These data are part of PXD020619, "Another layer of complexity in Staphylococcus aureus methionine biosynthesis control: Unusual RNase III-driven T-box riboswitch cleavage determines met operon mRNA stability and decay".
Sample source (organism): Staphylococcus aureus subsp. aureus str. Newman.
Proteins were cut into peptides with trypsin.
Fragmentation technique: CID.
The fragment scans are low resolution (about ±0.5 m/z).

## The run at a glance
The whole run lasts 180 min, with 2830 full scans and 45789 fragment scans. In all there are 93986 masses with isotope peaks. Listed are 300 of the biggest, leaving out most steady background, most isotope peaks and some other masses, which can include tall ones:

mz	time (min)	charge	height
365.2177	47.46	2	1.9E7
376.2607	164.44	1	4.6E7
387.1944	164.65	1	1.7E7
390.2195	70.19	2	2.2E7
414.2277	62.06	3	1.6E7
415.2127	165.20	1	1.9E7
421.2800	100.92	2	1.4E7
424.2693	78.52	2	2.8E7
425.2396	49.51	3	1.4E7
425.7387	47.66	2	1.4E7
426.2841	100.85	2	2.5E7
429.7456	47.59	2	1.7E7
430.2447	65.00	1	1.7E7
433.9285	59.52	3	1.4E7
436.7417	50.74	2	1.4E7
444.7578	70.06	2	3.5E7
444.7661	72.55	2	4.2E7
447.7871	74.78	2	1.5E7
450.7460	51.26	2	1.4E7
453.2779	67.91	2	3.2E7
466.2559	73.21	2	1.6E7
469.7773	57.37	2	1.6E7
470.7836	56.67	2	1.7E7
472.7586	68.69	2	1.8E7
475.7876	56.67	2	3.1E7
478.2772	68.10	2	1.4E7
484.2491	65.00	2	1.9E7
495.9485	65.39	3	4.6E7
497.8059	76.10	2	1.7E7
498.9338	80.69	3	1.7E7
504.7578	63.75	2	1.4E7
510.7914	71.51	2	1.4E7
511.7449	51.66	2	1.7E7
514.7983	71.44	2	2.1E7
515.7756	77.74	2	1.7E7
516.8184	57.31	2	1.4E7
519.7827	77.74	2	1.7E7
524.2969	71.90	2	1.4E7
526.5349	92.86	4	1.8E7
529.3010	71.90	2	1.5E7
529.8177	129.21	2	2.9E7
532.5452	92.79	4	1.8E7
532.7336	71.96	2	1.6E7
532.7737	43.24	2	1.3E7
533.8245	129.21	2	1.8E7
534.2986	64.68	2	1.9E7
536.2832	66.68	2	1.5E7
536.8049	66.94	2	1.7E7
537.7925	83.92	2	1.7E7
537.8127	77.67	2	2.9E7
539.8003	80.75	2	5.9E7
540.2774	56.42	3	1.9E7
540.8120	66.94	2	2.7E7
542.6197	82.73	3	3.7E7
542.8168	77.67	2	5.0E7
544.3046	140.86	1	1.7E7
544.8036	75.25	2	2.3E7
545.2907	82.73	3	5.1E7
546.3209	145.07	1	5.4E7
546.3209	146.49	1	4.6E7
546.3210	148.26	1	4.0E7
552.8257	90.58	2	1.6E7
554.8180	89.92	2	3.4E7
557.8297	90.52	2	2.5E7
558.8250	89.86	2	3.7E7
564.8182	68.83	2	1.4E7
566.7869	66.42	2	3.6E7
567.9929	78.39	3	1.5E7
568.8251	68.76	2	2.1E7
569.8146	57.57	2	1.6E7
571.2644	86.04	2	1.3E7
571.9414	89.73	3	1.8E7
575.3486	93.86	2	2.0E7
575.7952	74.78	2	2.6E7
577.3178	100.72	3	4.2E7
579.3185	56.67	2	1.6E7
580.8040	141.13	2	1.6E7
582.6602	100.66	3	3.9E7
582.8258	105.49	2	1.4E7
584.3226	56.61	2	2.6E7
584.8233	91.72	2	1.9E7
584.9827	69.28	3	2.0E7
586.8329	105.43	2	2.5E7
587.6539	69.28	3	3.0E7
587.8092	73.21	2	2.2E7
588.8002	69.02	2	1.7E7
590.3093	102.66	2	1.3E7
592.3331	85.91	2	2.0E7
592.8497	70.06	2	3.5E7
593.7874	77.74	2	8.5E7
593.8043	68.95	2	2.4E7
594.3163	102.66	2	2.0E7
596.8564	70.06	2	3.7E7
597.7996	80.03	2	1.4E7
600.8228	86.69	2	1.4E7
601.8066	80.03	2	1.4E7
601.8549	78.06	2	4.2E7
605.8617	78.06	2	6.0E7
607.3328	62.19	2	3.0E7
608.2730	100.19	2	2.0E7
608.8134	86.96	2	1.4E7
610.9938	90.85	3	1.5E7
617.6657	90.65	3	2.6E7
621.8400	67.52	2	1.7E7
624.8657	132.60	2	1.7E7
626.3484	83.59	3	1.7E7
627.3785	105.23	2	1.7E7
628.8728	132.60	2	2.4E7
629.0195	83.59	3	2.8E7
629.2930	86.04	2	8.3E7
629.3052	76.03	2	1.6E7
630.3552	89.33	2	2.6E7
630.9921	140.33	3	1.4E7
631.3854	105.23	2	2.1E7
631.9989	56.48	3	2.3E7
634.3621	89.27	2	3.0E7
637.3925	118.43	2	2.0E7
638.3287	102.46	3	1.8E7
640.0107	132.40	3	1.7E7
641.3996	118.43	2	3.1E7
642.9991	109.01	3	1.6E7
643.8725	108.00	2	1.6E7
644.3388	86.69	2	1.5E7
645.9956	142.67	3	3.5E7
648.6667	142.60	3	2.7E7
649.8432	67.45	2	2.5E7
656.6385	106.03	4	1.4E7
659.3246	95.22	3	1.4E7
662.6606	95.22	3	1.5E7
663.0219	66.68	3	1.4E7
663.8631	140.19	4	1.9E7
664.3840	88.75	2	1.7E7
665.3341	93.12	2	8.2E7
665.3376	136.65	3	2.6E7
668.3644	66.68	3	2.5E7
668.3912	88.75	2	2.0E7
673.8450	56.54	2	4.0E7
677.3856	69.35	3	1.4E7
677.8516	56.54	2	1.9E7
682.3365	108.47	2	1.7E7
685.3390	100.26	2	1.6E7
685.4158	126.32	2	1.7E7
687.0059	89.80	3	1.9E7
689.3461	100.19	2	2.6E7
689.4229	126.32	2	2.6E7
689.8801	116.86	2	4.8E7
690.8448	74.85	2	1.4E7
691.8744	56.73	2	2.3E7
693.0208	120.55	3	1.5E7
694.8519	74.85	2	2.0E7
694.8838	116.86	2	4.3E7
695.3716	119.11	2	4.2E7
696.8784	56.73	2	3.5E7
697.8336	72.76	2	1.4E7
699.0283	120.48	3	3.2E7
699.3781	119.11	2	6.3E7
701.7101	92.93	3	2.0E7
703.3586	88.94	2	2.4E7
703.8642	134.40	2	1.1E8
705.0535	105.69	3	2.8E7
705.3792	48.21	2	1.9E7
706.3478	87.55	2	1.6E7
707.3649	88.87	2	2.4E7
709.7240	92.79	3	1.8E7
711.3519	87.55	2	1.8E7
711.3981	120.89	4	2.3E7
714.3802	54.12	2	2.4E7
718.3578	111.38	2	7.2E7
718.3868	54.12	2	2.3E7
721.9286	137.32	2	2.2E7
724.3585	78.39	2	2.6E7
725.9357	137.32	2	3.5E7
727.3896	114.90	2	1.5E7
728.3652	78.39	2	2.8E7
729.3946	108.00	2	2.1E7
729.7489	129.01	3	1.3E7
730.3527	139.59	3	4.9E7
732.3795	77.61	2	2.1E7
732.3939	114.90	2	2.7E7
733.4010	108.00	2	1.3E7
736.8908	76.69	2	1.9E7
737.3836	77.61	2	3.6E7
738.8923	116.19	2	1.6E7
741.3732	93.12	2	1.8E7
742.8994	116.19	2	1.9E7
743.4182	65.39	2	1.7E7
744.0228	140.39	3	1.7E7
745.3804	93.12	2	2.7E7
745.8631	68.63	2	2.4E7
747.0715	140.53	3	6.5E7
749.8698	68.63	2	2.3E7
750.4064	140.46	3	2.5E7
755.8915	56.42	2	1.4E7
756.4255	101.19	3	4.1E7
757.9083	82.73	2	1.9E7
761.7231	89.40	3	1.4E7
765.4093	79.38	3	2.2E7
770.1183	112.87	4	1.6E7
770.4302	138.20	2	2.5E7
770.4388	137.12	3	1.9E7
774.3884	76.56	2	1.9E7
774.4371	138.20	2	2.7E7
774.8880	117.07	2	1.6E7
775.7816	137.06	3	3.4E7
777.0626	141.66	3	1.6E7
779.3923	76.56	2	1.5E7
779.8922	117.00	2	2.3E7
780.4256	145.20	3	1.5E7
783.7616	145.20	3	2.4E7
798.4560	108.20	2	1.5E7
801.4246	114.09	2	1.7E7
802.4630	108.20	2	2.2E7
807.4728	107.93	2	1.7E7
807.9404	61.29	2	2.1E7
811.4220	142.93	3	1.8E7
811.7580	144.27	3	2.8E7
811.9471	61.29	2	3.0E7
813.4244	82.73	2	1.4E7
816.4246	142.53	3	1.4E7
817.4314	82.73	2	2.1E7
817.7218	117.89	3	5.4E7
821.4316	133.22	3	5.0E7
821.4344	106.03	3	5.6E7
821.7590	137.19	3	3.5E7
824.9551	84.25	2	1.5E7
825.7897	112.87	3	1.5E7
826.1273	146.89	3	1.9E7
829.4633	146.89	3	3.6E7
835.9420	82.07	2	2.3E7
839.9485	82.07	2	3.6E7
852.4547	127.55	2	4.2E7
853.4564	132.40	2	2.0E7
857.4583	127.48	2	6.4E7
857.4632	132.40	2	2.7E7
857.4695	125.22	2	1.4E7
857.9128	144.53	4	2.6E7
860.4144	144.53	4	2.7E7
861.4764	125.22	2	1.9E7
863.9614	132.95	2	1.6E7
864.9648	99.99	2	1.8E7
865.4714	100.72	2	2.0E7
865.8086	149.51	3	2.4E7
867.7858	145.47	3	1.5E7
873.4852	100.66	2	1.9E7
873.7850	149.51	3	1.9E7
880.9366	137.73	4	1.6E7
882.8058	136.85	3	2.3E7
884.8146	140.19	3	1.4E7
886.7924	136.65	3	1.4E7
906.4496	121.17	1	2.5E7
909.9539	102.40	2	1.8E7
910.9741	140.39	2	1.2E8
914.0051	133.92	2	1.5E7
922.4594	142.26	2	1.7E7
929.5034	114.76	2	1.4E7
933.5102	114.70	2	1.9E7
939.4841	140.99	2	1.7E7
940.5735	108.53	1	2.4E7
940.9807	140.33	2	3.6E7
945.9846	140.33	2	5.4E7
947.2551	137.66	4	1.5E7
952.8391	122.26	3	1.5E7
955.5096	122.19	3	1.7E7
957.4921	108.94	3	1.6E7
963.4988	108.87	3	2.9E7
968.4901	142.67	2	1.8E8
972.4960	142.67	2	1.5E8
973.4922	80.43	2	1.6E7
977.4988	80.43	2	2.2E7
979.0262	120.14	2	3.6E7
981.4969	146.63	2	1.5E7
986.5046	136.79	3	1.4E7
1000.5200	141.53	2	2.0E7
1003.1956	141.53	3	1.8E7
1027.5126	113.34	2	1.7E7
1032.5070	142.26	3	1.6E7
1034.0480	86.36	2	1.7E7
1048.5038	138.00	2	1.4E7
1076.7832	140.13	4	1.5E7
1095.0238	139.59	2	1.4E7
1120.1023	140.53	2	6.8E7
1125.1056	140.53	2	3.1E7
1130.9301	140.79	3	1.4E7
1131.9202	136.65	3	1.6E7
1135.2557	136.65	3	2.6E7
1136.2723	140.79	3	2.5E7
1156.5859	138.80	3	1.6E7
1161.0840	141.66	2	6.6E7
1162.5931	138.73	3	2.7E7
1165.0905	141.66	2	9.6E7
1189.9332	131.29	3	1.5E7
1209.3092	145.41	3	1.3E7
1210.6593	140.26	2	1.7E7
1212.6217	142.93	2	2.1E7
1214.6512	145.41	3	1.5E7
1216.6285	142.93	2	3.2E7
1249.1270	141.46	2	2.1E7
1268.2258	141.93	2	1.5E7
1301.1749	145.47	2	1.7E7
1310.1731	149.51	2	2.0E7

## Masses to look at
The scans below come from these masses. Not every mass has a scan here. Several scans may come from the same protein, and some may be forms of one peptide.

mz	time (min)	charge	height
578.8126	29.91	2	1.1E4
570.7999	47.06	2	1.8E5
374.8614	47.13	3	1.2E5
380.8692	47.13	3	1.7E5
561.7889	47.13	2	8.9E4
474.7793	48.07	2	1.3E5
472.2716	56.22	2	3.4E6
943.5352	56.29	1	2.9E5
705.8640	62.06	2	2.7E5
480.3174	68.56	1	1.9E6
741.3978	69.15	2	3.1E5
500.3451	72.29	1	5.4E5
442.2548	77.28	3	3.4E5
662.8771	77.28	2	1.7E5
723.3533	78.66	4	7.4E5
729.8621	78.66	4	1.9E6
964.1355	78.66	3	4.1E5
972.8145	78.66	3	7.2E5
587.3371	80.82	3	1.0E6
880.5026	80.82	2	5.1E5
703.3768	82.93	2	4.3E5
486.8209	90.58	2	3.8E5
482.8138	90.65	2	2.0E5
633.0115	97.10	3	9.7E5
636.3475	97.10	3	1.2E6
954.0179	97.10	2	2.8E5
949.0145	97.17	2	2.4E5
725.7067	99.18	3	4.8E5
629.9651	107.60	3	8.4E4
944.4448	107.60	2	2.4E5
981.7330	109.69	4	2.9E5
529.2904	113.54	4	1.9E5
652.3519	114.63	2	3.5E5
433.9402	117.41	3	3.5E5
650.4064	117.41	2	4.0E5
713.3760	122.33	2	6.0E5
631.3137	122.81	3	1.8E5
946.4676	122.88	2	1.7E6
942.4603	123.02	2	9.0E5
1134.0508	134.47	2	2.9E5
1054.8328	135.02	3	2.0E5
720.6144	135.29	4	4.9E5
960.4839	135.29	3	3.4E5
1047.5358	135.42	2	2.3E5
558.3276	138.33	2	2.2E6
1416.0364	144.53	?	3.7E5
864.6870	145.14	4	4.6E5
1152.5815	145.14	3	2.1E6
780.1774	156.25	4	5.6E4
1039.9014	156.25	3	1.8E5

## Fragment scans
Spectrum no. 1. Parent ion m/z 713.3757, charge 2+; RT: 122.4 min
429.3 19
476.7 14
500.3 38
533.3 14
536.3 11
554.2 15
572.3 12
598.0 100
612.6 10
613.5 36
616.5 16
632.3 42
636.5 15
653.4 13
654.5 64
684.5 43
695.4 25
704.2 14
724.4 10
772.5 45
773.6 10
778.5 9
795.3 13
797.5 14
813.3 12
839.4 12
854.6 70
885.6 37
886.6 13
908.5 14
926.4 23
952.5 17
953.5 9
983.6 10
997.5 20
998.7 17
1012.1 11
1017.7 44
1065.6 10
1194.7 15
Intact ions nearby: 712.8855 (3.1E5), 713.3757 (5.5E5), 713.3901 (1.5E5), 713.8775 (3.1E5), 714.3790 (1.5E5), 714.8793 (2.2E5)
Rank 1: GSTYYGIALALMR(+10) [99%]
Protein: L-lactate dehydrogenase 2 (ldh2, A6QK89)
Peak identities: 429.3 = y3, 500.3 = y4, 613.5 = y5, 684.5 = y6, 797.5 = y7, 854.6 = y8, 1017.7 = y9, 572.3 = b5, 813.3 = b8, 926.4 = b9, 997.5 = b10, 554.2 = b5-H2O, 724.4 = b7-H2O, 908.5 = b9-H2O, 704.2 = prec-H2O++

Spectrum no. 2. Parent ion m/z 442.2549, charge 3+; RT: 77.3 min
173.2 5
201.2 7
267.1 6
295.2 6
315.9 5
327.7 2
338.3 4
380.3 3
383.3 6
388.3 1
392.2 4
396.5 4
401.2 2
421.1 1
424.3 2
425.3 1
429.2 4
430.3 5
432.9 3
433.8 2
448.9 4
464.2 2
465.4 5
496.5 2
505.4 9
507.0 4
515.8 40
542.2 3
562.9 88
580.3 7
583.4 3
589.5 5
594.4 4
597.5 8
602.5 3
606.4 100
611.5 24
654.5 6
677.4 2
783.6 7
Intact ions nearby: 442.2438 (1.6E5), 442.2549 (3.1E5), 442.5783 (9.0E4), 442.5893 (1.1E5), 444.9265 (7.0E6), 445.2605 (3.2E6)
Rank 1: LSDLIEASHIVK [99%]
Protein: 3-isopropylmalate dehydratase large subunit (leuC, A6QIQ5)
Peak identities: 496.5 = y4, 583.4 = y5, 654.5 = y6, 783.6 = y7, 392.2 = y7++, 448.9 = y8++, 505.4 = y9++, 562.9 = y10++, 606.4 = y11++, 201.2 = b2, 429.2 = b4, 173.2 = a2

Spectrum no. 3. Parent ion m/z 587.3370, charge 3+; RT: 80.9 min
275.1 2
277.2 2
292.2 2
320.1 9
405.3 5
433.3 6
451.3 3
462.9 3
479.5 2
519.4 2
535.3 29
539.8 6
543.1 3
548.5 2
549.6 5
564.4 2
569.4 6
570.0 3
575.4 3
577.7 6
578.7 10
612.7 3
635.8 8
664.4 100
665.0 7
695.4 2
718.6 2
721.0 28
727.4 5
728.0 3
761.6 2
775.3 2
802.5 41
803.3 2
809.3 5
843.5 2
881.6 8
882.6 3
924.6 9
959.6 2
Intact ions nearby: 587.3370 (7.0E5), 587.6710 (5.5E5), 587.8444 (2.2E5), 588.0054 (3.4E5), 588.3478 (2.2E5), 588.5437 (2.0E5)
Rank 1: GVYLGVPTLVNQHGAVK(+8) [99%]
Protein: L-lactate dehydrogenase 2 (ldh2, A6QK89)
Peak identities: 519.4 = y5, 664.4 = y13++, 721.0 = y14++, 802.5 = y15++, 535.3 = y15+++, 320.1 = b3, 433.3 = b4, 292.2 = a3, 405.3 = a4

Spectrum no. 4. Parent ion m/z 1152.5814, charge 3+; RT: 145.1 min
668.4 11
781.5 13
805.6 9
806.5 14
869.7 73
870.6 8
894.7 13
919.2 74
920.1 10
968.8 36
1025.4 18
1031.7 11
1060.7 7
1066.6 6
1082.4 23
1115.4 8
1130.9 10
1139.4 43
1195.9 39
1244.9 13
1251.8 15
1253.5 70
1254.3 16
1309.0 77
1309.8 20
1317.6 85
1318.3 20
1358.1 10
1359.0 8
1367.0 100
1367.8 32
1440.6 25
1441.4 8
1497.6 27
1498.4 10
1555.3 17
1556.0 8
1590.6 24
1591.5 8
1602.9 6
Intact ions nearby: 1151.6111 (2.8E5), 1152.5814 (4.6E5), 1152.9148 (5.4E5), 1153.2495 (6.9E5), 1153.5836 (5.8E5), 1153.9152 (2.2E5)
Rank 1: IYADNFVQDLNNLVVGANEDGYHLINVNVGR(+10) [99%]
Protein: Proline--tRNA ligase (proS, A6QGG3)
Peak identities: 668.4 = y6, 781.5 = y7, 894.7 = y8, 1031.7 = y9, 1251.8 = y11, 869.7 = y16++, 919.2 = y17++, 968.8 = y18++, 1025.4 = y19++, 1082.4 = y20++, 1139.4 = y21++, 1195.9 = y22++, 1253.5 = y23++, 1317.6 = y24++, 1367.0 = y25++, 1440.6 = y26++, 1497.6 = y27++, 1590.6 = y29++, 1060.7 = y29+++, 1066.6 = b9, 806.5 = b7-NH3, 1602.9 = b14-NH3, 805.6 = y14++ or b7-H2O

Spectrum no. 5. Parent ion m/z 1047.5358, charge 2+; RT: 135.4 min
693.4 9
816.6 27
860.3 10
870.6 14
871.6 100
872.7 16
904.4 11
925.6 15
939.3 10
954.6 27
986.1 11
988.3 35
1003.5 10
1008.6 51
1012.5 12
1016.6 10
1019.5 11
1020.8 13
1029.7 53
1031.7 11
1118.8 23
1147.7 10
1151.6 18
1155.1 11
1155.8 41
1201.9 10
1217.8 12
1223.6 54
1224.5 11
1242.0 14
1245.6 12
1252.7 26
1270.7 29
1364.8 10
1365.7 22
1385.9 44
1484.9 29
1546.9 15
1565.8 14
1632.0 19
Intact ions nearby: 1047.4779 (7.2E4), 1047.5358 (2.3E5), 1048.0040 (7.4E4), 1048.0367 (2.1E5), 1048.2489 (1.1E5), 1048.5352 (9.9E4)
Rank 1: ADYIFVDDFHPLIYTVR(+10) [99%]
Protein: Uncharacterized protein (NWMN_0191, A0A0H3K6H8)
Peak identities: 871.6 = y7, 1008.6 = y8, 1155.8 = y9, 1270.7 = y10, 1385.9 = y11, 693.4 = y11++, 1484.9 = y12, 1632.0 = y13, 816.6 = y13++, 954.6 = y15++, 1223.6 = b10, 1546.9 = b13, 872.7 = y7 13C, 1224.5 = b10 13C

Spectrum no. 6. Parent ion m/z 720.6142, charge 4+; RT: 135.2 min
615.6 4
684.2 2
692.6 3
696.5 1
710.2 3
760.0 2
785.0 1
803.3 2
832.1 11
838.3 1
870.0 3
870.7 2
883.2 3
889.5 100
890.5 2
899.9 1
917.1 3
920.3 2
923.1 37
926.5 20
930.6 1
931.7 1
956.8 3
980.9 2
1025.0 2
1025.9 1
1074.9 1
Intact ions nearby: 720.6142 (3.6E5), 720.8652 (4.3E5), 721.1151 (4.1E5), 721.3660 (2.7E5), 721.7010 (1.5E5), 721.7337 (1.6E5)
Rank 1: LTGDSEEVHIDDLMTVITNK(+8)YDNLK(+8) [90%]
Protein: Proline--tRNA ligase (proS, A6QGG3)
Peak identities: 956.8 = y16++, 1025.0 = y17++, 832.1 = y21+++, 889.5 = y23+++, 923.1 = y24+++

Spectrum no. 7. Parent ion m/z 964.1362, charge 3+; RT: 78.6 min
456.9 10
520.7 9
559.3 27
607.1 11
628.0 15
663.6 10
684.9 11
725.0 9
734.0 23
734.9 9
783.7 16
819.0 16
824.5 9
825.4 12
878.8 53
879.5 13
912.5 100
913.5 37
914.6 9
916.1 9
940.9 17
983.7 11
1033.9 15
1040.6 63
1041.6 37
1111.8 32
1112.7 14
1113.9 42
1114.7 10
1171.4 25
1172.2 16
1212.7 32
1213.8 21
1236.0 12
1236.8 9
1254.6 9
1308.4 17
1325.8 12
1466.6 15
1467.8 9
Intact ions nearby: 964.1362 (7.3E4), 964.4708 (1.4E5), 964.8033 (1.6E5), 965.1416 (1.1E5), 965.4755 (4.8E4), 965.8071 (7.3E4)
Rank 1: AGEYEDC(cam)KDADLVVITAGAPQKPGETR [99%]
Protein: L-lactate dehydrogenase 2 (ldh2, A6QK89)
Peak identities: 559.3 = y5, 912.5 = y8, 456.9 = y8++, 1040.6 = y10, 1111.8 = y11, 1212.7 = y12, 607.1 = y12++, 1325.8 = y13, 663.6 = y13++, 819.0 = y16++, 1033.9 = y20++, 1113.9 = y21++, 1171.4 = y22++, 1236.0 = y23++, 824.5 = y23+++, 878.8 = y24+++, 940.9 = y26+++, 825.4 = b7, 1254.6 = b11, 628.0 = b11++, 1466.6 = b13, 734.0 = b13++, 783.7 = b14++, 725.0 = b13-H2O++, 1308.4 = b25++ or y24-H2O++, 913.5 = y8 13C, 1041.6 = y10 13C, 1112.7 = y11 13C, 1213.8 = y12 13C, 1467.8 = b13 13C

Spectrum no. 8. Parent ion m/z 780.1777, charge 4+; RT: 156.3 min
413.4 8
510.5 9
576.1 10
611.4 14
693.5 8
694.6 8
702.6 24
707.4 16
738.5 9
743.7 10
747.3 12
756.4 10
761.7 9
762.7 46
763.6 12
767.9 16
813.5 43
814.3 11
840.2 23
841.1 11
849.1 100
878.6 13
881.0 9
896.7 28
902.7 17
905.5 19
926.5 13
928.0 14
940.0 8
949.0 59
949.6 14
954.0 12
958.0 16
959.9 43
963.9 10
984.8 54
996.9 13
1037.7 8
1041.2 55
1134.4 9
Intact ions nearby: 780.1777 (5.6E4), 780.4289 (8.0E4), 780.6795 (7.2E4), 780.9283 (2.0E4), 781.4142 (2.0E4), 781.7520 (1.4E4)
Rank 1: VEIAPEVLSVIASIATSEVEGITGHFAELK(+8) [90%]
Protein: Uncharacterized protein (NWMN_1430, A0A0H3KGP0)
Peak identities: 813.5 = y15++, 849.1 = y16++, 949.0 = y18++, 984.8 = y19++, 1041.2 = y20++, 694.6 = y20+++, 1134.4 = y22++, 902.7 = y26+++, 926.5 = y27+++, 413.4 = b4, 738.5 = b7, 1037.7 = b10, 747.3 = b15++, 611.4 = a6 or b12++, 905.5 = y17++ or b18++

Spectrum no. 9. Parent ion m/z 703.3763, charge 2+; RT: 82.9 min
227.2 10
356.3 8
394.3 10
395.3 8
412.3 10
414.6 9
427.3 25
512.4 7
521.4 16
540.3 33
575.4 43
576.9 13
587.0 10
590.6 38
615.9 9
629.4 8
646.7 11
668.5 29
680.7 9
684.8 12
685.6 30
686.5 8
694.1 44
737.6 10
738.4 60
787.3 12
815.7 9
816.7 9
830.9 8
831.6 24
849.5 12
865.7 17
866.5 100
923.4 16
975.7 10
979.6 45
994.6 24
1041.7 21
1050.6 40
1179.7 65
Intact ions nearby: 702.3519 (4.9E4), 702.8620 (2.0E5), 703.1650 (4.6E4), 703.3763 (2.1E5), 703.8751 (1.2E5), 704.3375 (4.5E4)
Rank 1: LIEAIQYYQEK(+8) [99%]
Protein: Probable dual-specificity RNA methyltransferase RlmN (rlmN, A6QGB8)
Peak identities: 412.3 = y3, 575.4 = y4, 738.4 = y5, 866.5 = y6, 979.6 = y7, 1050.6 = y8, 1179.7 = y9, 590.6 = y9++, 227.2 = b2, 356.3 = b3, 427.3 = b4, 540.3 = b5, 668.5 = b6, 831.6 = b7, 994.6 = b8, 394.3 = y3-H2O, 849.5 = y6-NH3, 512.4 = a5, 694.1 = prec-H2O++

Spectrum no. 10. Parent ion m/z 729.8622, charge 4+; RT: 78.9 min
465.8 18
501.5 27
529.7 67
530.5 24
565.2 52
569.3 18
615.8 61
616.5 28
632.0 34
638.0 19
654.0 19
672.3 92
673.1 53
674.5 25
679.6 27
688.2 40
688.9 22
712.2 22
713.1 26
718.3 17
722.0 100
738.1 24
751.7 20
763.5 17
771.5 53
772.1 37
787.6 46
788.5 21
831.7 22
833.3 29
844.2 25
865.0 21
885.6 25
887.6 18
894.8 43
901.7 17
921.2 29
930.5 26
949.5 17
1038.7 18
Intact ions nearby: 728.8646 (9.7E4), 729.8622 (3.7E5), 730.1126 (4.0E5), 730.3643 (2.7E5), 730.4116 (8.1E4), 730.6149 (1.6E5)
Rank 1: AGEYEDC(cam)K(+8)DADLVVITAGAPQK(+8)PGETR(+10) [99%]
Protein: L-lactate dehydrogenase 2 (ldh2, A6QK89)
Peak identities: 569.3 = y5, 833.3 = y7, 930.5 = y8, 465.8 = y8++, 501.5 = y9++, 615.8 = y12++, 672.3 = y13++, 722.0 = y14++, 771.5 = y15++, 751.7 = y21+++, 632.0 = b11++, 688.2 = b12++, 738.1 = b13++, 787.6 = b14++, 844.2 = b15++, 894.8 = b16++, 885.6 = y17++ or b16-H2O++, 949.5 = b18-H2O++ or y26+++

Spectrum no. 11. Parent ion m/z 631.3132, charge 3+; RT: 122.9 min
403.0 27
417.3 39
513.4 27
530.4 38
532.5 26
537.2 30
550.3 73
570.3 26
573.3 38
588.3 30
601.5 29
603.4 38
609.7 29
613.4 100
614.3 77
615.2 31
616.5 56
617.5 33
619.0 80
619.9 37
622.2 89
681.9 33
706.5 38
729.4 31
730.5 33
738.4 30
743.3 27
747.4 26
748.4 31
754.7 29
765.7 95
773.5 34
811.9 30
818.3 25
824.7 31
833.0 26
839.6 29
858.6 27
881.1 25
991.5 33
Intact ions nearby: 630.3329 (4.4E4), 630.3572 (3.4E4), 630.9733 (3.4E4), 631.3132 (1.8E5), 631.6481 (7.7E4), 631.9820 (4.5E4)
Rank 1: IYEMPLSAEEQALFDK(+8) [90%]
Protein: L-lactate dehydrogenase 2 (ldh2, A6QK89)
Peak identities: 417.3 = y3, 530.4 = y4, 601.5 = y5, 729.4 = y6, 858.6 = y7, 573.3 = y10++, 537.2 = b4, 747.4 = b6, 681.9 = b12++, 738.4 = b13++, 811.9 = b14++, 513.4 = y4-NH3, 881.1 = y15-H2O++

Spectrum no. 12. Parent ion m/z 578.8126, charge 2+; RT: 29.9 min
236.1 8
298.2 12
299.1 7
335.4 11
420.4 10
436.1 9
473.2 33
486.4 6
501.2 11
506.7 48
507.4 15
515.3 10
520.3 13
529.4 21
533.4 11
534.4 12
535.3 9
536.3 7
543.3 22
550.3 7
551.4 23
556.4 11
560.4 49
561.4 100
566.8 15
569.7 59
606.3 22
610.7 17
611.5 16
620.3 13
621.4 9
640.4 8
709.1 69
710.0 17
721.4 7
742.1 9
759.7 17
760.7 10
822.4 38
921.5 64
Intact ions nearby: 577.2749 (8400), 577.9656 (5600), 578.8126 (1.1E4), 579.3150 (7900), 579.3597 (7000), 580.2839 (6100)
Rank 1: VK(+8)VTDYSNSK(+8) [99%]
Protein: Uncharacterized protein (NWMN_1430, A0A0H3KGP0)
Peak identities: 606.3 = y5, 721.4 = y6, 822.4 = y7, 921.5 = y8, 529.4 = y9++, 236.1 = b2, 335.4 = b3, 551.4 = b5, 533.4 = b5-H2O, 534.4 = b5-NH3, 569.7 = prec-H2O++

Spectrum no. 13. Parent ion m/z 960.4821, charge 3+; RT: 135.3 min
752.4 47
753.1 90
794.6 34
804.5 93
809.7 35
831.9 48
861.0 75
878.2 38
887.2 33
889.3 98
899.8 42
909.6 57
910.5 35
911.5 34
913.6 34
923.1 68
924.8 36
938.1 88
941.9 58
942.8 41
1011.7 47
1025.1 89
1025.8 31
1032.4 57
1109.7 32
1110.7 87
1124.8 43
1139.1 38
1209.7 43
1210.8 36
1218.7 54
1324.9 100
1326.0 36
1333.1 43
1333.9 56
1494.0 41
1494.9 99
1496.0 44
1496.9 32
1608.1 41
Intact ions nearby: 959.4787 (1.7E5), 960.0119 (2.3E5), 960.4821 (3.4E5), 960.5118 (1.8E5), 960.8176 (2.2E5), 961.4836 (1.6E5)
The same neutral mass as scan 6, at another charge and at about the same time. Shared peaks include that scan's y17++, y23+++ and y24+++.
Rank 1: LTGDSEEVHIDDLMTVITNK(+8)YDNLK(+8) [90%]
Protein: Proline--tRNA ligase (proS, A6QGG3)
Peak identities: 1011.7 = y8, 1124.8 = y9, 1324.9 = y11, 1025.1 = y17++, 1139.1 = y19++, 1333.1 = y23++, 889.3 = y23+++, 923.1 = y24+++, 1110.7 = b20++, 1326.0 = y11 13C

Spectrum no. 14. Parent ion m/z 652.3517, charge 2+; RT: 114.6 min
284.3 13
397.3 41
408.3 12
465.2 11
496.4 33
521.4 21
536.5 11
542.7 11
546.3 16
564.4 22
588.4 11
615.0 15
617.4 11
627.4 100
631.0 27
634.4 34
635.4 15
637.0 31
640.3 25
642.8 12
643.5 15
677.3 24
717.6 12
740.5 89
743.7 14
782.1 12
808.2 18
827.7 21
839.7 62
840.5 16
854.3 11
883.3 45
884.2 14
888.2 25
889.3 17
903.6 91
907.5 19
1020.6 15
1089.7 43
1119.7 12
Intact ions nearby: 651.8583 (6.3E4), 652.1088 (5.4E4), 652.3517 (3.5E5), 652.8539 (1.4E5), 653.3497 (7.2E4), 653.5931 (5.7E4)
Rank 1: VDGEYIMVLVR(+10) [99%]
Protein: Proline--tRNA ligase (proS, A6QGG3)
Peak identities: 284.3 = y2, 397.3 = y3, 496.4 = y4, 627.4 = y5, 740.5 = y6, 903.6 = y7, 1089.7 = y9, 564.4 = b5, 677.3 = b6, 808.2 = b7, 907.5 = b8, 1020.6 = b9, 1119.7 = b10, 546.3 = b5-H2O, 643.5 = prec-H2O++

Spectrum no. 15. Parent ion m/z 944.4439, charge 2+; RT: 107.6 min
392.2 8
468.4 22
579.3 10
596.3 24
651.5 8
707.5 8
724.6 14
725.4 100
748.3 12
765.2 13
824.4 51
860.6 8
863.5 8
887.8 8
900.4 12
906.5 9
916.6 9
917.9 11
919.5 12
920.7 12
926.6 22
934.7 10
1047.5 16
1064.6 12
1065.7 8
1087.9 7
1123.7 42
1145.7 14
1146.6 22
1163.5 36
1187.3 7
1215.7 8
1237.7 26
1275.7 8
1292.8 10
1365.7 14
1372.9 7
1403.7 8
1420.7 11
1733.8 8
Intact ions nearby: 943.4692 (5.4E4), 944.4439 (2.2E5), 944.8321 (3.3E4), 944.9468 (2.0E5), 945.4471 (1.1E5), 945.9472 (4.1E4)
Rank 1: FDEMQNWLVEQGQQK(+8) [99%]
Protein: Probable dual-specificity RNA methyltransferase RlmN (rlmN, A6QGB8)
Peak identities: 468.4 = y4, 596.3 = y5, 725.4 = y6, 824.4 = y7, 1123.7 = y9, 1237.7 = y10, 1365.7 = y11, 392.2 = b3, 651.5 = b5, 765.2 = b6, 1064.6 = b8, 1163.5 = b9, 1292.8 = b10, 1420.7 = b11, 1733.8 = b14, 579.3 = y5-NH3, 707.5 = y6-H2O, 919.5 = y8-H2O, 748.3 = b6-NH3, 1047.5 = b8-NH3, 1145.7 = b9-H2O, 1146.6 = b9-NH3, 1275.7 = b10-NH3, 1403.7 = b11-NH3, 1065.7 = b8 13C

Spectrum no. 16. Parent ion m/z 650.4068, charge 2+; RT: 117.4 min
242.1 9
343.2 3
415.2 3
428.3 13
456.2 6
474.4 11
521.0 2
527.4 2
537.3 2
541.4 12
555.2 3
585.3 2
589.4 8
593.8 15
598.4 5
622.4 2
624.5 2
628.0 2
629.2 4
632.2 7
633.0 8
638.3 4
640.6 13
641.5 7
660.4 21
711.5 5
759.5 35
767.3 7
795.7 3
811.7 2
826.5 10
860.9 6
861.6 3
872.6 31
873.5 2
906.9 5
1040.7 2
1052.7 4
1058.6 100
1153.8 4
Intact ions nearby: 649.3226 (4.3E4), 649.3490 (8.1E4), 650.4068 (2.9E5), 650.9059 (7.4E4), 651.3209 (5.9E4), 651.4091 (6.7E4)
Rank 1: LKWLVADLLTK [99%]
Protein: Protein/nucleic acid deglycase HchA (hchA, A6QEK3)
Peak identities: 474.4 = y4, 589.4 = y5, 660.4 = y6, 759.5 = y7, 872.6 = y8, 1058.6 = y9, 593.8 = y10++, 242.1 = b2, 428.3 = b3, 541.4 = b4, 640.6 = b5, 711.5 = b6, 826.5 = b7, 1052.7 = b9, 1153.8 = b10, 343.2 = y3-H2O, 1040.7 = y9-H2O, 622.4 = b5-H2O, 873.5 = y8 13C

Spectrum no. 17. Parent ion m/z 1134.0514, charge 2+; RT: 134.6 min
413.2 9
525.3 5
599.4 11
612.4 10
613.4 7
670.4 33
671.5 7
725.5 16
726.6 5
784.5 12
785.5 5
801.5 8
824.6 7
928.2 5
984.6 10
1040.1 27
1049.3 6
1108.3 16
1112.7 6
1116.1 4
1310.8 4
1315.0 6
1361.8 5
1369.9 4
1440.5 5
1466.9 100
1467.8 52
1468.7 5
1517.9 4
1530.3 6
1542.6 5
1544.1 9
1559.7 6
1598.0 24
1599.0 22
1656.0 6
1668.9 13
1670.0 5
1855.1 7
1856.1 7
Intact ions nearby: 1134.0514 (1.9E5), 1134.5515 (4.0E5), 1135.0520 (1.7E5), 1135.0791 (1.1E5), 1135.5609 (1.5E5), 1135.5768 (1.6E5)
Rank 1: (cam)-LELWAMPTEDEAVISTYNK [85%]
Protein: Protein/nucleic acid deglycase HchA (hchA, A6QEK3)
Peak identities: 525.3 = y4, 612.4 = y5, 725.5 = y6, 824.6 = y7, 1369.9 = y12, 1466.9 = y13, 1598.0 = y14, 1668.9 = y15, 1855.1 = y16, 928.2 = y16++, 984.6 = y17++, 1049.3 = y18++, 413.2 = b3, 599.4 = b4, 670.4 = b5, 801.5 = b6, 1542.6 = b13, 1656.0 = b14, 1040.1 = y18-H2O++, 784.5 = b6-NH3, 671.5 = b5 13C, 726.6 = y6 13C, 785.5 = b6-NH3 13C, 1467.8 = y13 13C, 1599.0 = y14 13C, 1670.0 = y15 13C, 1856.1 = y16 13C

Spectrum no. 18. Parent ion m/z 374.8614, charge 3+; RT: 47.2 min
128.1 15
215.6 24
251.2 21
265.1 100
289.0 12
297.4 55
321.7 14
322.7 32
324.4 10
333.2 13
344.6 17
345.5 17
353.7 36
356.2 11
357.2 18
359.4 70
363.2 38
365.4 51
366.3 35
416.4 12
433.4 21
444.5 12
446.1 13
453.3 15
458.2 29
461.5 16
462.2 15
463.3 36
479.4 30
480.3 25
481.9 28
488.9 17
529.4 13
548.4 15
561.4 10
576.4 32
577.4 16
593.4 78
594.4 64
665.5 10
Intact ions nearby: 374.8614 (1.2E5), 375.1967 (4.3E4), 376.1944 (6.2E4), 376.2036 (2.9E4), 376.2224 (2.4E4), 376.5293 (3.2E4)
Rank 1: GRPFADNFAK [99%]
Protein: 3-isopropylmalate dehydratase large subunit (leuC, A6QIQ5)
Peak identities: 365.4 = y3, 479.4 = y4, 665.5 = y6, 333.2 = y6++, 356.2 = y9+++, 458.2 = b4, 529.4 = b5, 265.1 = b5++, 322.7 = b6++, 453.3 = b8++, 488.9 = b9++, 444.5 = b8-H2O++

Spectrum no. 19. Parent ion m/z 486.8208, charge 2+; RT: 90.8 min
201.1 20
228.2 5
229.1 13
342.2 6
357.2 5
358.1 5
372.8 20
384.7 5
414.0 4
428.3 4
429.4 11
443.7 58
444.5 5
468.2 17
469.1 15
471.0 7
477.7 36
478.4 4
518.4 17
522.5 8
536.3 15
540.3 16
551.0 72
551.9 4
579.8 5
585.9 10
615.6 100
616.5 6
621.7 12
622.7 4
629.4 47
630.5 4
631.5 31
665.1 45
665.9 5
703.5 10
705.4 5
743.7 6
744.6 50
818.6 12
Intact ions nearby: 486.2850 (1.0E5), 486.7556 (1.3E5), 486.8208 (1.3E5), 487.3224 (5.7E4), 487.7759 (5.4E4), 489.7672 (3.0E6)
Rank 1: DIILHLIK(+8) [99%]
Protein: 3-isopropylmalate dehydratase large subunit (leuC, A6QIQ5)
Peak identities: 518.4 = y4, 631.5 = y5, 744.6 = y6, 372.8 = y6++, 429.4 = y7++, 229.1 = b2, 342.2 = b3, 705.4 = b6, 818.6 = b7, 201.1 = a2, 477.7 = prec-H2O++

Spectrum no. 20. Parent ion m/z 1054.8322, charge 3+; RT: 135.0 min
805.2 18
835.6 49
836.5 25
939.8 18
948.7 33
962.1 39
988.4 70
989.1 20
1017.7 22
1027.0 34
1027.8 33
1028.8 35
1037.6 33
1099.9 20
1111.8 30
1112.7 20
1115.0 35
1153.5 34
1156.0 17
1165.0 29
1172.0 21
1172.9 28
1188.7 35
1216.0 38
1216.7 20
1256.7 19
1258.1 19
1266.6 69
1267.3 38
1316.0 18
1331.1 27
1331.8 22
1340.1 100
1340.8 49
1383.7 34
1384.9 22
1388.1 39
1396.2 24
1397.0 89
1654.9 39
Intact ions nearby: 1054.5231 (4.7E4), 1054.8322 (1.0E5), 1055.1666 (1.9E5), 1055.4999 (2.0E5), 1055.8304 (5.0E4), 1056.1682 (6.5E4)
Rank 1: GNTVLFTSDSR(+10)PTMSGNFEYIYNEMLR(+10) [90%]
Protein: Uncharacterized protein (NWMN_0191, A0A0H3K6H8)
Peak identities: 835.6 = y6, 948.7 = y7, 1111.8 = y8, 939.8 = y15++, 988.4 = y16++, 1216.0 = y20++, 1340.1 = y22++, 1396.2 = y23++, 1188.7 = b11, 962.1 = b18++, 1165.0 = b21++, 1017.7 = b19-H2O++, 1156.0 = b21-H2O++, 836.5 = y6 13C, 1112.7 = y8 13C

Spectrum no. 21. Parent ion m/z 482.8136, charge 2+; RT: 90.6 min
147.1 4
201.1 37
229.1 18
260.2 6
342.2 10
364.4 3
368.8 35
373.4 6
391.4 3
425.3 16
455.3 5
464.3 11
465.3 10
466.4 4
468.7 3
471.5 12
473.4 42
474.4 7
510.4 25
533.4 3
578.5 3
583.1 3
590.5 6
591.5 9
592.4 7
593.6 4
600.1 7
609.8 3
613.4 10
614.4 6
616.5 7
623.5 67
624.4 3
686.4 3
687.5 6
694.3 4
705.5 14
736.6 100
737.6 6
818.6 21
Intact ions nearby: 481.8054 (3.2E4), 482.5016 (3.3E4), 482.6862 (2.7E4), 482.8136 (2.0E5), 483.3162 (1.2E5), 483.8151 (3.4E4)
Relative to scan 19, the neutral mass is about 8.01 Da lighter. Recurring here: that scan's b2, b3, b6 and b7. Moved by the same mass, divided by the ion's charge: scan 19's y4 to 510.4, y5 to 623.5, y6 to 736.6, y6++ to 368.8, y7++ to 425.3.
Rank 1: DIILHLIK [99%]
Protein: 3-isopropylmalate dehydratase large subunit (leuC, A6QIQ5)
Peak identities: 147.1 = y1, 260.2 = y2, 373.4 = y3, 510.4 = y4, 623.5 = y5, 736.6 = y6, 368.8 = y6++, 425.3 = y7++, 229.1 = b2, 342.2 = b3, 455.3 = b4, 592.4 = b5, 705.5 = b6, 818.6 = b7, 687.5 = b6-H2O, 201.1 = a2, 473.4 = prec-H2O++, 624.4 = y5 13C, 737.6 = y6 13C

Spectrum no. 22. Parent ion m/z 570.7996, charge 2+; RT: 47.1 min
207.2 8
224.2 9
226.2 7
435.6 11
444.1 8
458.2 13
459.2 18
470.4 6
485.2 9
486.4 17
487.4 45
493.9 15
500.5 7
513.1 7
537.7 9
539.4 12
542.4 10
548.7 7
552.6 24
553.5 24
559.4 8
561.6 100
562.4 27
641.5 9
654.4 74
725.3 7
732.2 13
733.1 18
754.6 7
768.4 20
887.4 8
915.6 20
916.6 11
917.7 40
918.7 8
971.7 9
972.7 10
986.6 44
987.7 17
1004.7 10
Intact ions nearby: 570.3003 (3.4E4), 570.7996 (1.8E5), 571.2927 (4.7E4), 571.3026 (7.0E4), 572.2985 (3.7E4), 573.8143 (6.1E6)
Rank 1: GR(+10)PFADNFAK(+8) [99%]
Protein: 3-isopropylmalate dehydratase large subunit (leuC, A6QIQ5)
Peak identities: 226.2 = y2, 487.4 = y4, 917.7 = y8, 459.2 = y8++, 542.4 = y9++, 224.2 = b2, 539.4 = b5, 654.4 = b6, 768.4 = b7, 915.6 = b8, 986.6 = b9, 493.9 = b9++, 470.4 = y4-NH3, 207.2 = b2-NH3, 561.6 = prec-H2O++, 916.6 = b8 13C, 918.7 = y8 13C, 987.7 = b9 13C

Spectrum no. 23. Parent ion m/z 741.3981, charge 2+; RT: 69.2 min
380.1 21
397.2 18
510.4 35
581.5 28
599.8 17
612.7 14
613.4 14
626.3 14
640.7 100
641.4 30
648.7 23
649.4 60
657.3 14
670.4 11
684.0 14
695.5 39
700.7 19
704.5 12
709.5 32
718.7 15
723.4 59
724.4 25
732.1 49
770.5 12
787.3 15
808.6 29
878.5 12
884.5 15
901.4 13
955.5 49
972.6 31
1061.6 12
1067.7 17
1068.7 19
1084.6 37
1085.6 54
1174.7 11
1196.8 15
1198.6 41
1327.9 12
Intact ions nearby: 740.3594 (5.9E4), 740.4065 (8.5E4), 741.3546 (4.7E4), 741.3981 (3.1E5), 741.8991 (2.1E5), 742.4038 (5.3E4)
Rank 1: LAVNEM(ox)LNAIQNK(+8) [99%]
Protein: Protein/nucleic acid deglycase HchA (hchA, A6QEK3)
Peak identities: 397.2 = y3, 510.4 = y4, 581.5 = y5, 695.5 = y6, 808.6 = y7, 955.5 = y8, 1084.6 = y9, 1198.6 = y10, 599.8 = y10++, 649.4 = y11++, 787.3 = b7, 901.4 = b8, 972.6 = b9, 1085.6 = b10, 657.3 = b6-NH3, 770.5 = b7-NH3, 884.5 = b8-NH3, 1068.7 = b10-NH3, 380.1 = b4-H2O or y3-NH3, 732.1 = prec-H2O++

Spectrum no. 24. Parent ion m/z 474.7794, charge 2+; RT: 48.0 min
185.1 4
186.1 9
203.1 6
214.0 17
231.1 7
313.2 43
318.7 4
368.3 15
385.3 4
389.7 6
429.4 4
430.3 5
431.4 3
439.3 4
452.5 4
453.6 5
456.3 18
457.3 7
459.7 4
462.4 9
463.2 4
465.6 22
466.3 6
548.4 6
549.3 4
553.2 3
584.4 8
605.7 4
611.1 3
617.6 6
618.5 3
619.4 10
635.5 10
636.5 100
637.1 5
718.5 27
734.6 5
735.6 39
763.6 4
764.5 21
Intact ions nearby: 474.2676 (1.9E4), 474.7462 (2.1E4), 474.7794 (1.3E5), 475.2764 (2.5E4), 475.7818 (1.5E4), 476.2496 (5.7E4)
Rank 1: NVVPTGVPR(+10) [50%]
Protein: Uncharacterized protein (NWMN_0191, A0A0H3K6H8), if the peptide is right
Peak identities: 185.1 = y1, 636.5 = y6, 735.6 = y7, 368.3 = y7++, 214.0 = b2, 313.2 = b3, 764.5 = b8, 619.4 = y6-NH3, 718.5 = y7-NH3, 186.1 = a2, 465.6 = prec-H2O++

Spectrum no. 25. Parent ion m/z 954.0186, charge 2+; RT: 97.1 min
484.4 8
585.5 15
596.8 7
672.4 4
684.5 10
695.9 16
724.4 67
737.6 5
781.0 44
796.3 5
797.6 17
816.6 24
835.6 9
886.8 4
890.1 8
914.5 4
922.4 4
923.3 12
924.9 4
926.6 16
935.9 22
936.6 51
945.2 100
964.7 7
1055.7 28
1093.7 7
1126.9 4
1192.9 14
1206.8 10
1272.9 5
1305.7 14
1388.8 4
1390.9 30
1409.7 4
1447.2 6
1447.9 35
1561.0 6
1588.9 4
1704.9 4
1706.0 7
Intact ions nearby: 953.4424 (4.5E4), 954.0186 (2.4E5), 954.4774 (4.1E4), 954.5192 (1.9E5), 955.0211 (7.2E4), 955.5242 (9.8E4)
Rank 1: QFALGPTHEELVTSIVR(+10) [99%]
Protein: Proline--tRNA ligase (proS, A6QGG3)
Peak identities: 484.4 = y4, 585.5 = y5, 684.5 = y6, 797.6 = y7, 926.6 = y8, 1055.7 = y9, 1192.9 = y10, 596.8 = y10++, 1390.9 = y12, 695.9 = y12++, 1447.9 = y13, 724.4 = y13++, 1561.0 = y14, 781.0 = y14++, 816.6 = y15++, 890.1 = y16++, 835.6 = b8-NH3, 964.7 = b9-NH3, 1093.7 = b10-NH3, 1206.8 = b11-NH3, 1305.7 = b12-NH3, 1704.9 = b16-H2O, 1706.0 = b16-NH3, 945.2 = prec-H2O++

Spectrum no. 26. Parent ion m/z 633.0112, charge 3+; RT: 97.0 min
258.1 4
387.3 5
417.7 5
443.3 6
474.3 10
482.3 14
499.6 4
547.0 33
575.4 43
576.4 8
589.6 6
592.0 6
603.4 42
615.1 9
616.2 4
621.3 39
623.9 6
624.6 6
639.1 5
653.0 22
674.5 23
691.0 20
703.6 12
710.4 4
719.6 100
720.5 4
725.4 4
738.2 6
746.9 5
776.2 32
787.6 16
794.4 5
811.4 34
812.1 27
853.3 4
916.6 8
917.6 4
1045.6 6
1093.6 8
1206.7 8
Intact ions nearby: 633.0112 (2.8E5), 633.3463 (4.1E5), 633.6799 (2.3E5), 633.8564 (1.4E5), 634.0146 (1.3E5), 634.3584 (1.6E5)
Against scan 25, the neutral mass is about 10.01 Da lighter. Moved by the same mass: scan 25's y4 to 474.3, y5 to 575.4, y6 to 674.5, y7 to 787.6, y8 to 916.6.
Rank 1: QFALGPTHEELVTSIVR [99%]
Protein: Proline--tRNA ligase (proS, A6QGG3)
Peak identities: 387.3 = y3, 474.3 = y4, 575.4 = y5, 674.5 = y6, 787.6 = y7, 916.6 = y8, 1045.6 = y9, 592.0 = y10++, 691.0 = y12++, 719.6 = y13++, 776.2 = y14++, 811.4 = y15++, 258.1 = b2-H2O, 443.3 = b4-NH3, 482.3 = b9-H2O++, 1093.6 = b10-NH3, 547.0 = b10-H2O++, 1206.7 = b11-NH3, 603.4 = b11-H2O++, 653.0 = b12-H2O++, 703.6 = b13-H2O++, 746.9 = b14-H2O++, 576.4 = y5 13C, 917.6 = y8 13C

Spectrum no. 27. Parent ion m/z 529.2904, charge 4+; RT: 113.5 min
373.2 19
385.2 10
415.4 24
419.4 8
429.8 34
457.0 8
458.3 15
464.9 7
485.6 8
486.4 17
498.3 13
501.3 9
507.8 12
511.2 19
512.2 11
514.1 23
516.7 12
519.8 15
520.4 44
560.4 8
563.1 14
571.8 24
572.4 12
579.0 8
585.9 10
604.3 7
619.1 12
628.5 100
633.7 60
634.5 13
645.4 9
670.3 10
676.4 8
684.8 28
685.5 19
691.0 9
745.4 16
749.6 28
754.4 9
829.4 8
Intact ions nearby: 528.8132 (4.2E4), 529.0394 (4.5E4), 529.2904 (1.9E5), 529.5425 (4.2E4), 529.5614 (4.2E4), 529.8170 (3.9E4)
Rank 1: FRPSQEIIQVWHAVGAFK selected as M+1 [90%]
Protein: a variant or close relative of Uncharacterized protein (NWMN_0191, A0A0H3K6H8)
Peak identities: 507.8 = y9++, 628.5 = y11++, 419.4 = y11+++, 749.6 = y13++, 604.3 = y16+++, 745.4 = b6, 429.8 = b7++, 486.4 = b8++, 373.2 = a3 or b6++, 571.8 = y10++ or y15+++

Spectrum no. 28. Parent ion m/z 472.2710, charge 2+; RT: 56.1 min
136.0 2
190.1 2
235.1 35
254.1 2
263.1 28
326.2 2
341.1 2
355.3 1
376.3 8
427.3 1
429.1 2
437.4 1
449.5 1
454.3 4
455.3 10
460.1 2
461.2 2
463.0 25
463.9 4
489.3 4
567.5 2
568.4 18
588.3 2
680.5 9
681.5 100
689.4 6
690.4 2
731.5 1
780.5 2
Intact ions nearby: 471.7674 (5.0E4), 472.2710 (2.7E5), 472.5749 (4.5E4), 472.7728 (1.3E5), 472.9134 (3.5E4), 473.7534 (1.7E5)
Rank 1: YVLLENGK(+8) [99%]
Protein: Protein/nucleic acid deglycase HchA (hchA, A6QEK3)
Peak identities: 326.2 = y3, 455.3 = y4, 568.4 = y5, 681.5 = y6, 341.1 = y6++, 780.5 = y7, 263.1 = b2, 376.3 = b3, 489.3 = b4, 235.1 = a2

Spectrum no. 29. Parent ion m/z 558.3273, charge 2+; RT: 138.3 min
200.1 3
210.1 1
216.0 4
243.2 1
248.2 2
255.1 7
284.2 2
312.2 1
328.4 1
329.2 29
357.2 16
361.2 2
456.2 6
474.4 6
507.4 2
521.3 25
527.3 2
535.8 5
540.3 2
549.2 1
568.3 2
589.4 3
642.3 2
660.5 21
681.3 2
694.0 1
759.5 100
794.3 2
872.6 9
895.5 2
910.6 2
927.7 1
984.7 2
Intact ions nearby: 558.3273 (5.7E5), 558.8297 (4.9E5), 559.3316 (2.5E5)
Relative to scan 16, the neutral mass is about 184.16 Da lighter. The peaks in common include that scan's y4, y5, y6, y7 and y8. Shifted by that mass: scan 16's b4 to 357.2 (b2 here), b5 to 456.2 (b3 here), b6 to 527.3 (b4 here), b7 to 642.3 (b5 here).
Rank 1: (cam)-WLVADLLTK [90%]
Protein: Protein/nucleic acid deglycase HchA (hchA, A6QEK3)
Peak identities: 248.2 = y2, 474.4 = y4, 589.4 = y5, 660.5 = y6, 759.5 = y7, 872.6 = y8, 357.2 = b2, 456.2 = b3, 527.3 = b4, 642.3 = b5, 216.0 = a1, 329.2 = a2

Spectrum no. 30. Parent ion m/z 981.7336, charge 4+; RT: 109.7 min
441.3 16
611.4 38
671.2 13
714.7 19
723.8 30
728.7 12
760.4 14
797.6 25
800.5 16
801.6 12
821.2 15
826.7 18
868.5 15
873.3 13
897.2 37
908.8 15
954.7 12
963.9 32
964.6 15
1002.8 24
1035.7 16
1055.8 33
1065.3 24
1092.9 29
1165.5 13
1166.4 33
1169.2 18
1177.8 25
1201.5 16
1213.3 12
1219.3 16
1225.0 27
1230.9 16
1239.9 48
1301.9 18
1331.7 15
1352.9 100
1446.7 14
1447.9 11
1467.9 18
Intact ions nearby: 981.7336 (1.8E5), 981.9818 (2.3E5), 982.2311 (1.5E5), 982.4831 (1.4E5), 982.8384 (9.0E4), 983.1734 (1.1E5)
Rank 1: SQDVNELSK(+8)QPTPDK(+8)AEDNAFFPSPYSLSQYTAPK(+8) [90%]
Protein: Protein/nucleic acid deglycase HchA (hchA, A6QEK3)
Peak identities: 1165.5 = y10, 1446.7 = y13, 723.8 = y13++, 797.6 = y14++, 963.9 = y17++, 873.3 = b8, 1092.9 = b20++, 728.7 = b20+++, 1166.4 = b21++, 1239.9 = b22++, 1201.5 = b32+++, 1225.0 = b33+++, 954.7 = y17-H2O++, 1331.7 = b24++ or y12-H2O, 1447.9 = y13 13C

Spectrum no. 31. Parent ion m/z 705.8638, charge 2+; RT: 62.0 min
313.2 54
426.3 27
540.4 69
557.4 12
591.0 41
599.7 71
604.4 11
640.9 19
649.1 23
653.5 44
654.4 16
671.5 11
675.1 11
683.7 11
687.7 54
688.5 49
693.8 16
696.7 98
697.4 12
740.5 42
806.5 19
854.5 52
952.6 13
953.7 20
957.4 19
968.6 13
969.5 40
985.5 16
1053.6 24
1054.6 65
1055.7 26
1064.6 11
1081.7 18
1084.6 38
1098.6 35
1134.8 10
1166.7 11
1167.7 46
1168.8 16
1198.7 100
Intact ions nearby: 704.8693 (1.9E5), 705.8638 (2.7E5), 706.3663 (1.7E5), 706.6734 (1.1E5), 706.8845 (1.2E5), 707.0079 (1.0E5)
Rank 1: IVNDDNSLNIGAR(+10) [99%]
Protein: Probable dual-specificity RNA methyltransferase RlmN (rlmN, A6QGB8)
Peak identities: 313.2 = y3, 426.3 = y4, 540.4 = y5, 653.5 = y6, 740.5 = y7, 854.5 = y8, 969.5 = y9, 1084.6 = y10, 1198.7 = y11, 599.7 = y11++, 557.4 = b5, 671.5 = b6, 985.5 = b9, 1098.6 = b10, 952.6 = y9-NH3, 968.6 = b9-NH3, 696.7 = prec-H2O++

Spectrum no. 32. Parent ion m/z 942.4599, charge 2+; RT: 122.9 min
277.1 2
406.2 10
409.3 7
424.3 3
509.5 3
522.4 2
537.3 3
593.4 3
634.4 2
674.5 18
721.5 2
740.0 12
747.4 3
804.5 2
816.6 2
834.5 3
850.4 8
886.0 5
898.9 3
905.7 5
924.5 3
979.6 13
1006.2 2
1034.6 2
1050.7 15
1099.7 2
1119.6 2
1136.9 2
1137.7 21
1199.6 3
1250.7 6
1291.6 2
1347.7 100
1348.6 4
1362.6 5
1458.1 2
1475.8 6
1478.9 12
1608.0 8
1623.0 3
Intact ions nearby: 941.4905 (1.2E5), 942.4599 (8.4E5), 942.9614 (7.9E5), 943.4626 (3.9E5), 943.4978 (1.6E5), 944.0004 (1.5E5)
Against scan 11, the neutral mass is about 8.01 Da lighter. Recurring here: that scan's b4 and b6. Shifted by that mass: that scan's y3 to 409.3, y4 to 522.4, y5 to 593.4, y6 to 721.5, y7 to 850.4.
Rank 1: IYEMPLSAEEQALFDK [99%]
Protein: L-lactate dehydrogenase 2 (ldh2, A6QK89)
Peak identities: 409.3 = y3, 522.4 = y4, 593.4 = y5, 721.5 = y6, 850.4 = y7, 979.6 = y8, 1050.7 = y9, 1137.7 = y10, 1250.7 = y11, 1347.7 = y12, 674.5 = y12++, 1478.9 = y13, 740.0 = y13++, 1608.0 = y14, 804.5 = y14++, 886.0 = y15++, 277.1 = b2, 406.2 = b3, 537.3 = b4, 634.4 = b5, 747.4 = b6, 834.5 = b7, 905.7 = b8, 1034.6 = b9, 1291.6 = b11, 1362.6 = b12, 1475.8 = b13, 1623.0 = b14, 1119.6 = y10-H2O, 816.6 = b7-H2O, 1348.6 = y12 13C

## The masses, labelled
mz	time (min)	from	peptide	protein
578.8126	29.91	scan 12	VK(+8)VTDYSNSK(+8)	Uncharacterized protein (A0A0H3KGP0)
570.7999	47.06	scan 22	GR(+10)PFADNFAK(+8)	leuC
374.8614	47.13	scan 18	GRPFADNFAK	leuC
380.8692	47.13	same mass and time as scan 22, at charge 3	GR(+10)PFADNFAK(+8)	leuC
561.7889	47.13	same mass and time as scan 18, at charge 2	GRPFADNFAK	leuC
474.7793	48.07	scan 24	NVVPTGVPR(+10) (uncertain)	Uncharacterized protein (A0A0H3K6H8), if the peptide is right
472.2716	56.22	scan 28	YVLLENGK(+8)	hchA
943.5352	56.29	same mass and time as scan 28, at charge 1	YVLLENGK(+8)	hchA
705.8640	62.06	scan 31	IVNDDNSLNIGAR(+10)	rlmN
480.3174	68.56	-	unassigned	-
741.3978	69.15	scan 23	LAVNEM(ox)LNAIQNK(+8)	hchA
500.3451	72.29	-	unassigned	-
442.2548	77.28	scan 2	LSDLIEASHIVK	leuC
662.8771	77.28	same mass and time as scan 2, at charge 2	LSDLIEASHIVK	leuC
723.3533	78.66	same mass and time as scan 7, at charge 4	AGEYEDC(cam)KDADLVVITAGAPQKPGETR	ldh2
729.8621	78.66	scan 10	AGEYEDC(cam)K(+8)DADLVVITAGAPQK(+8)PGETR(+10)	ldh2
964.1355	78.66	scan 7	AGEYEDC(cam)KDADLVVITAGAPQKPGETR	ldh2
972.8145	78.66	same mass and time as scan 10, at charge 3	AGEYEDC(cam)K(+8)DADLVVITAGAPQK(+8)PGETR(+10)	ldh2
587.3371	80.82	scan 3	GVYLGVPTLVNQHGAVK(+8)	ldh2
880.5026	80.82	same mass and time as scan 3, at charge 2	GVYLGVPTLVNQHGAVK(+8)	ldh2
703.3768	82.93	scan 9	LIEAIQYYQEK(+8)	rlmN
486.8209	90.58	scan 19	DIILHLIK(+8)	leuC
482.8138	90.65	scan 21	DIILHLIK	leuC
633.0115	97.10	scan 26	QFALGPTHEELVTSIVR	proS
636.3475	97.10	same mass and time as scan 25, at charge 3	QFALGPTHEELVTSIVR(+10)	proS
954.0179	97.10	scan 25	QFALGPTHEELVTSIVR(+10)	proS
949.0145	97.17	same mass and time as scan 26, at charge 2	QFALGPTHEELVTSIVR	proS
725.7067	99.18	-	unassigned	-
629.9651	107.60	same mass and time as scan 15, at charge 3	FDEMQNWLVEQGQQK(+8)	rlmN
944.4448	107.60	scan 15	FDEMQNWLVEQGQQK(+8)	rlmN
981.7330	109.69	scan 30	SQDVNELSK(+8)QPTPDK(+8)AEDNAFFPSPYSLSQYTAPK(+8)	hchA
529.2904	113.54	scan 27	FRPSQEIIQVWHAVGAFK selected as M+1	a variant or close relative of Uncharacterized protein (A0A0H3K6H8)
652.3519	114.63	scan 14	VDGEYIMVLVR(+10)	proS
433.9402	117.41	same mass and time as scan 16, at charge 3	LKWLVADLLTK	hchA
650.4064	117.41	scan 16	LKWLVADLLTK	hchA
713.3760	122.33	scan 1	GSTYYGIALALMR(+10)	ldh2
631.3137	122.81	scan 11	IYEMPLSAEEQALFDK(+8)	ldh2
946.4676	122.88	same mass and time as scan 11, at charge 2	IYEMPLSAEEQALFDK(+8)	ldh2
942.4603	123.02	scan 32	IYEMPLSAEEQALFDK	ldh2
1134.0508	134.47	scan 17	(cam)-LELWAMPTEDEAVISTYNK	hchA
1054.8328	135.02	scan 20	GNTVLFTSDSR(+10)PTMSGNFEYIYNEMLR(+10)	Uncharacterized protein (A0A0H3K6H8)
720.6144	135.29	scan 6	LTGDSEEVHIDDLMTVITNK(+8)YDNLK(+8)	proS
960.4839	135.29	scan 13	LTGDSEEVHIDDLMTVITNK(+8)YDNLK(+8)	proS
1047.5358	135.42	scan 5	ADYIFVDDFHPLIYTVR(+10)	Uncharacterized protein (A0A0H3K6H8)
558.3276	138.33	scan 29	(cam)-WLVADLLTK	hchA
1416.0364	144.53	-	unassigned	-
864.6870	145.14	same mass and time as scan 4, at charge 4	IYADNFVQDLNNLVVGANEDGYHLINVNVGR(+10)	proS
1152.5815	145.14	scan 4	IYADNFVQDLNNLVVGANEDGYHLINVNVGR(+10)	proS
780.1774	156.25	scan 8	VEIAPEVLSVIASIATSEVEGITGHFAELK(+8)	Uncharacterized protein (A0A0H3KGP0)
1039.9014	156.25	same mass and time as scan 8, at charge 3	VEIAPEVLSVIASIATSEVEGITGHFAELK(+8)	Uncharacterized protein (A0A0H3KGP0)

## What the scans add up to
- Scans 1, 3, 7, 10, 11 and 32: 4 peptides of L-lactate dehydrogenase 2 (ldh2, A6QK89). These scans cover residues 65-91, 229-241 and 269-301 of its 319 residues.
- Scans 2, 18, 19, 21 and 22: 3 peptides of 3-isopropylmalate dehydratase large subunit (leuC, A6QIQ5). These scans cover residues 181-188, 244-253 and 341-352 of its 456 residues.
- Scans 4, 6, 13, 14, 25 and 26: 4 peptides of Proline--tRNA ligase (proS, A6QGG3). These scans cover residues 103-119, 285-295, 343-373 and 543-567 of its 567 residues.
- Scans 5, 20 and 27: 3 peptides of Uncharacterized protein (NWMN_0191, A0A0H3K6H8) or of its close relatives. Scan 24 may belong here too.
- Scans 8 and 12: 2 peptides of Uncharacterized protein (NWMN_1430, A0A0H3KGP0). These scans cover residues 2-11 and 15-44 of its 120 residues.
- Scans 9, 15 and 31: 3 peptides of Probable dual-specificity RNA methyltransferase RlmN (rlmN, A6QGB8). These scans cover residues 26-40, 192-204 and 256-266 of its 364 residues.
- Scans 16, 17, 23, 28, 29 and 30: 6 peptides of Protein/nucleic acid deglycase HchA (hchA, A6QEK3). These scans cover residues 2-36, 64-71, 108-126, 235-245 and 280-292 of its 292 residues.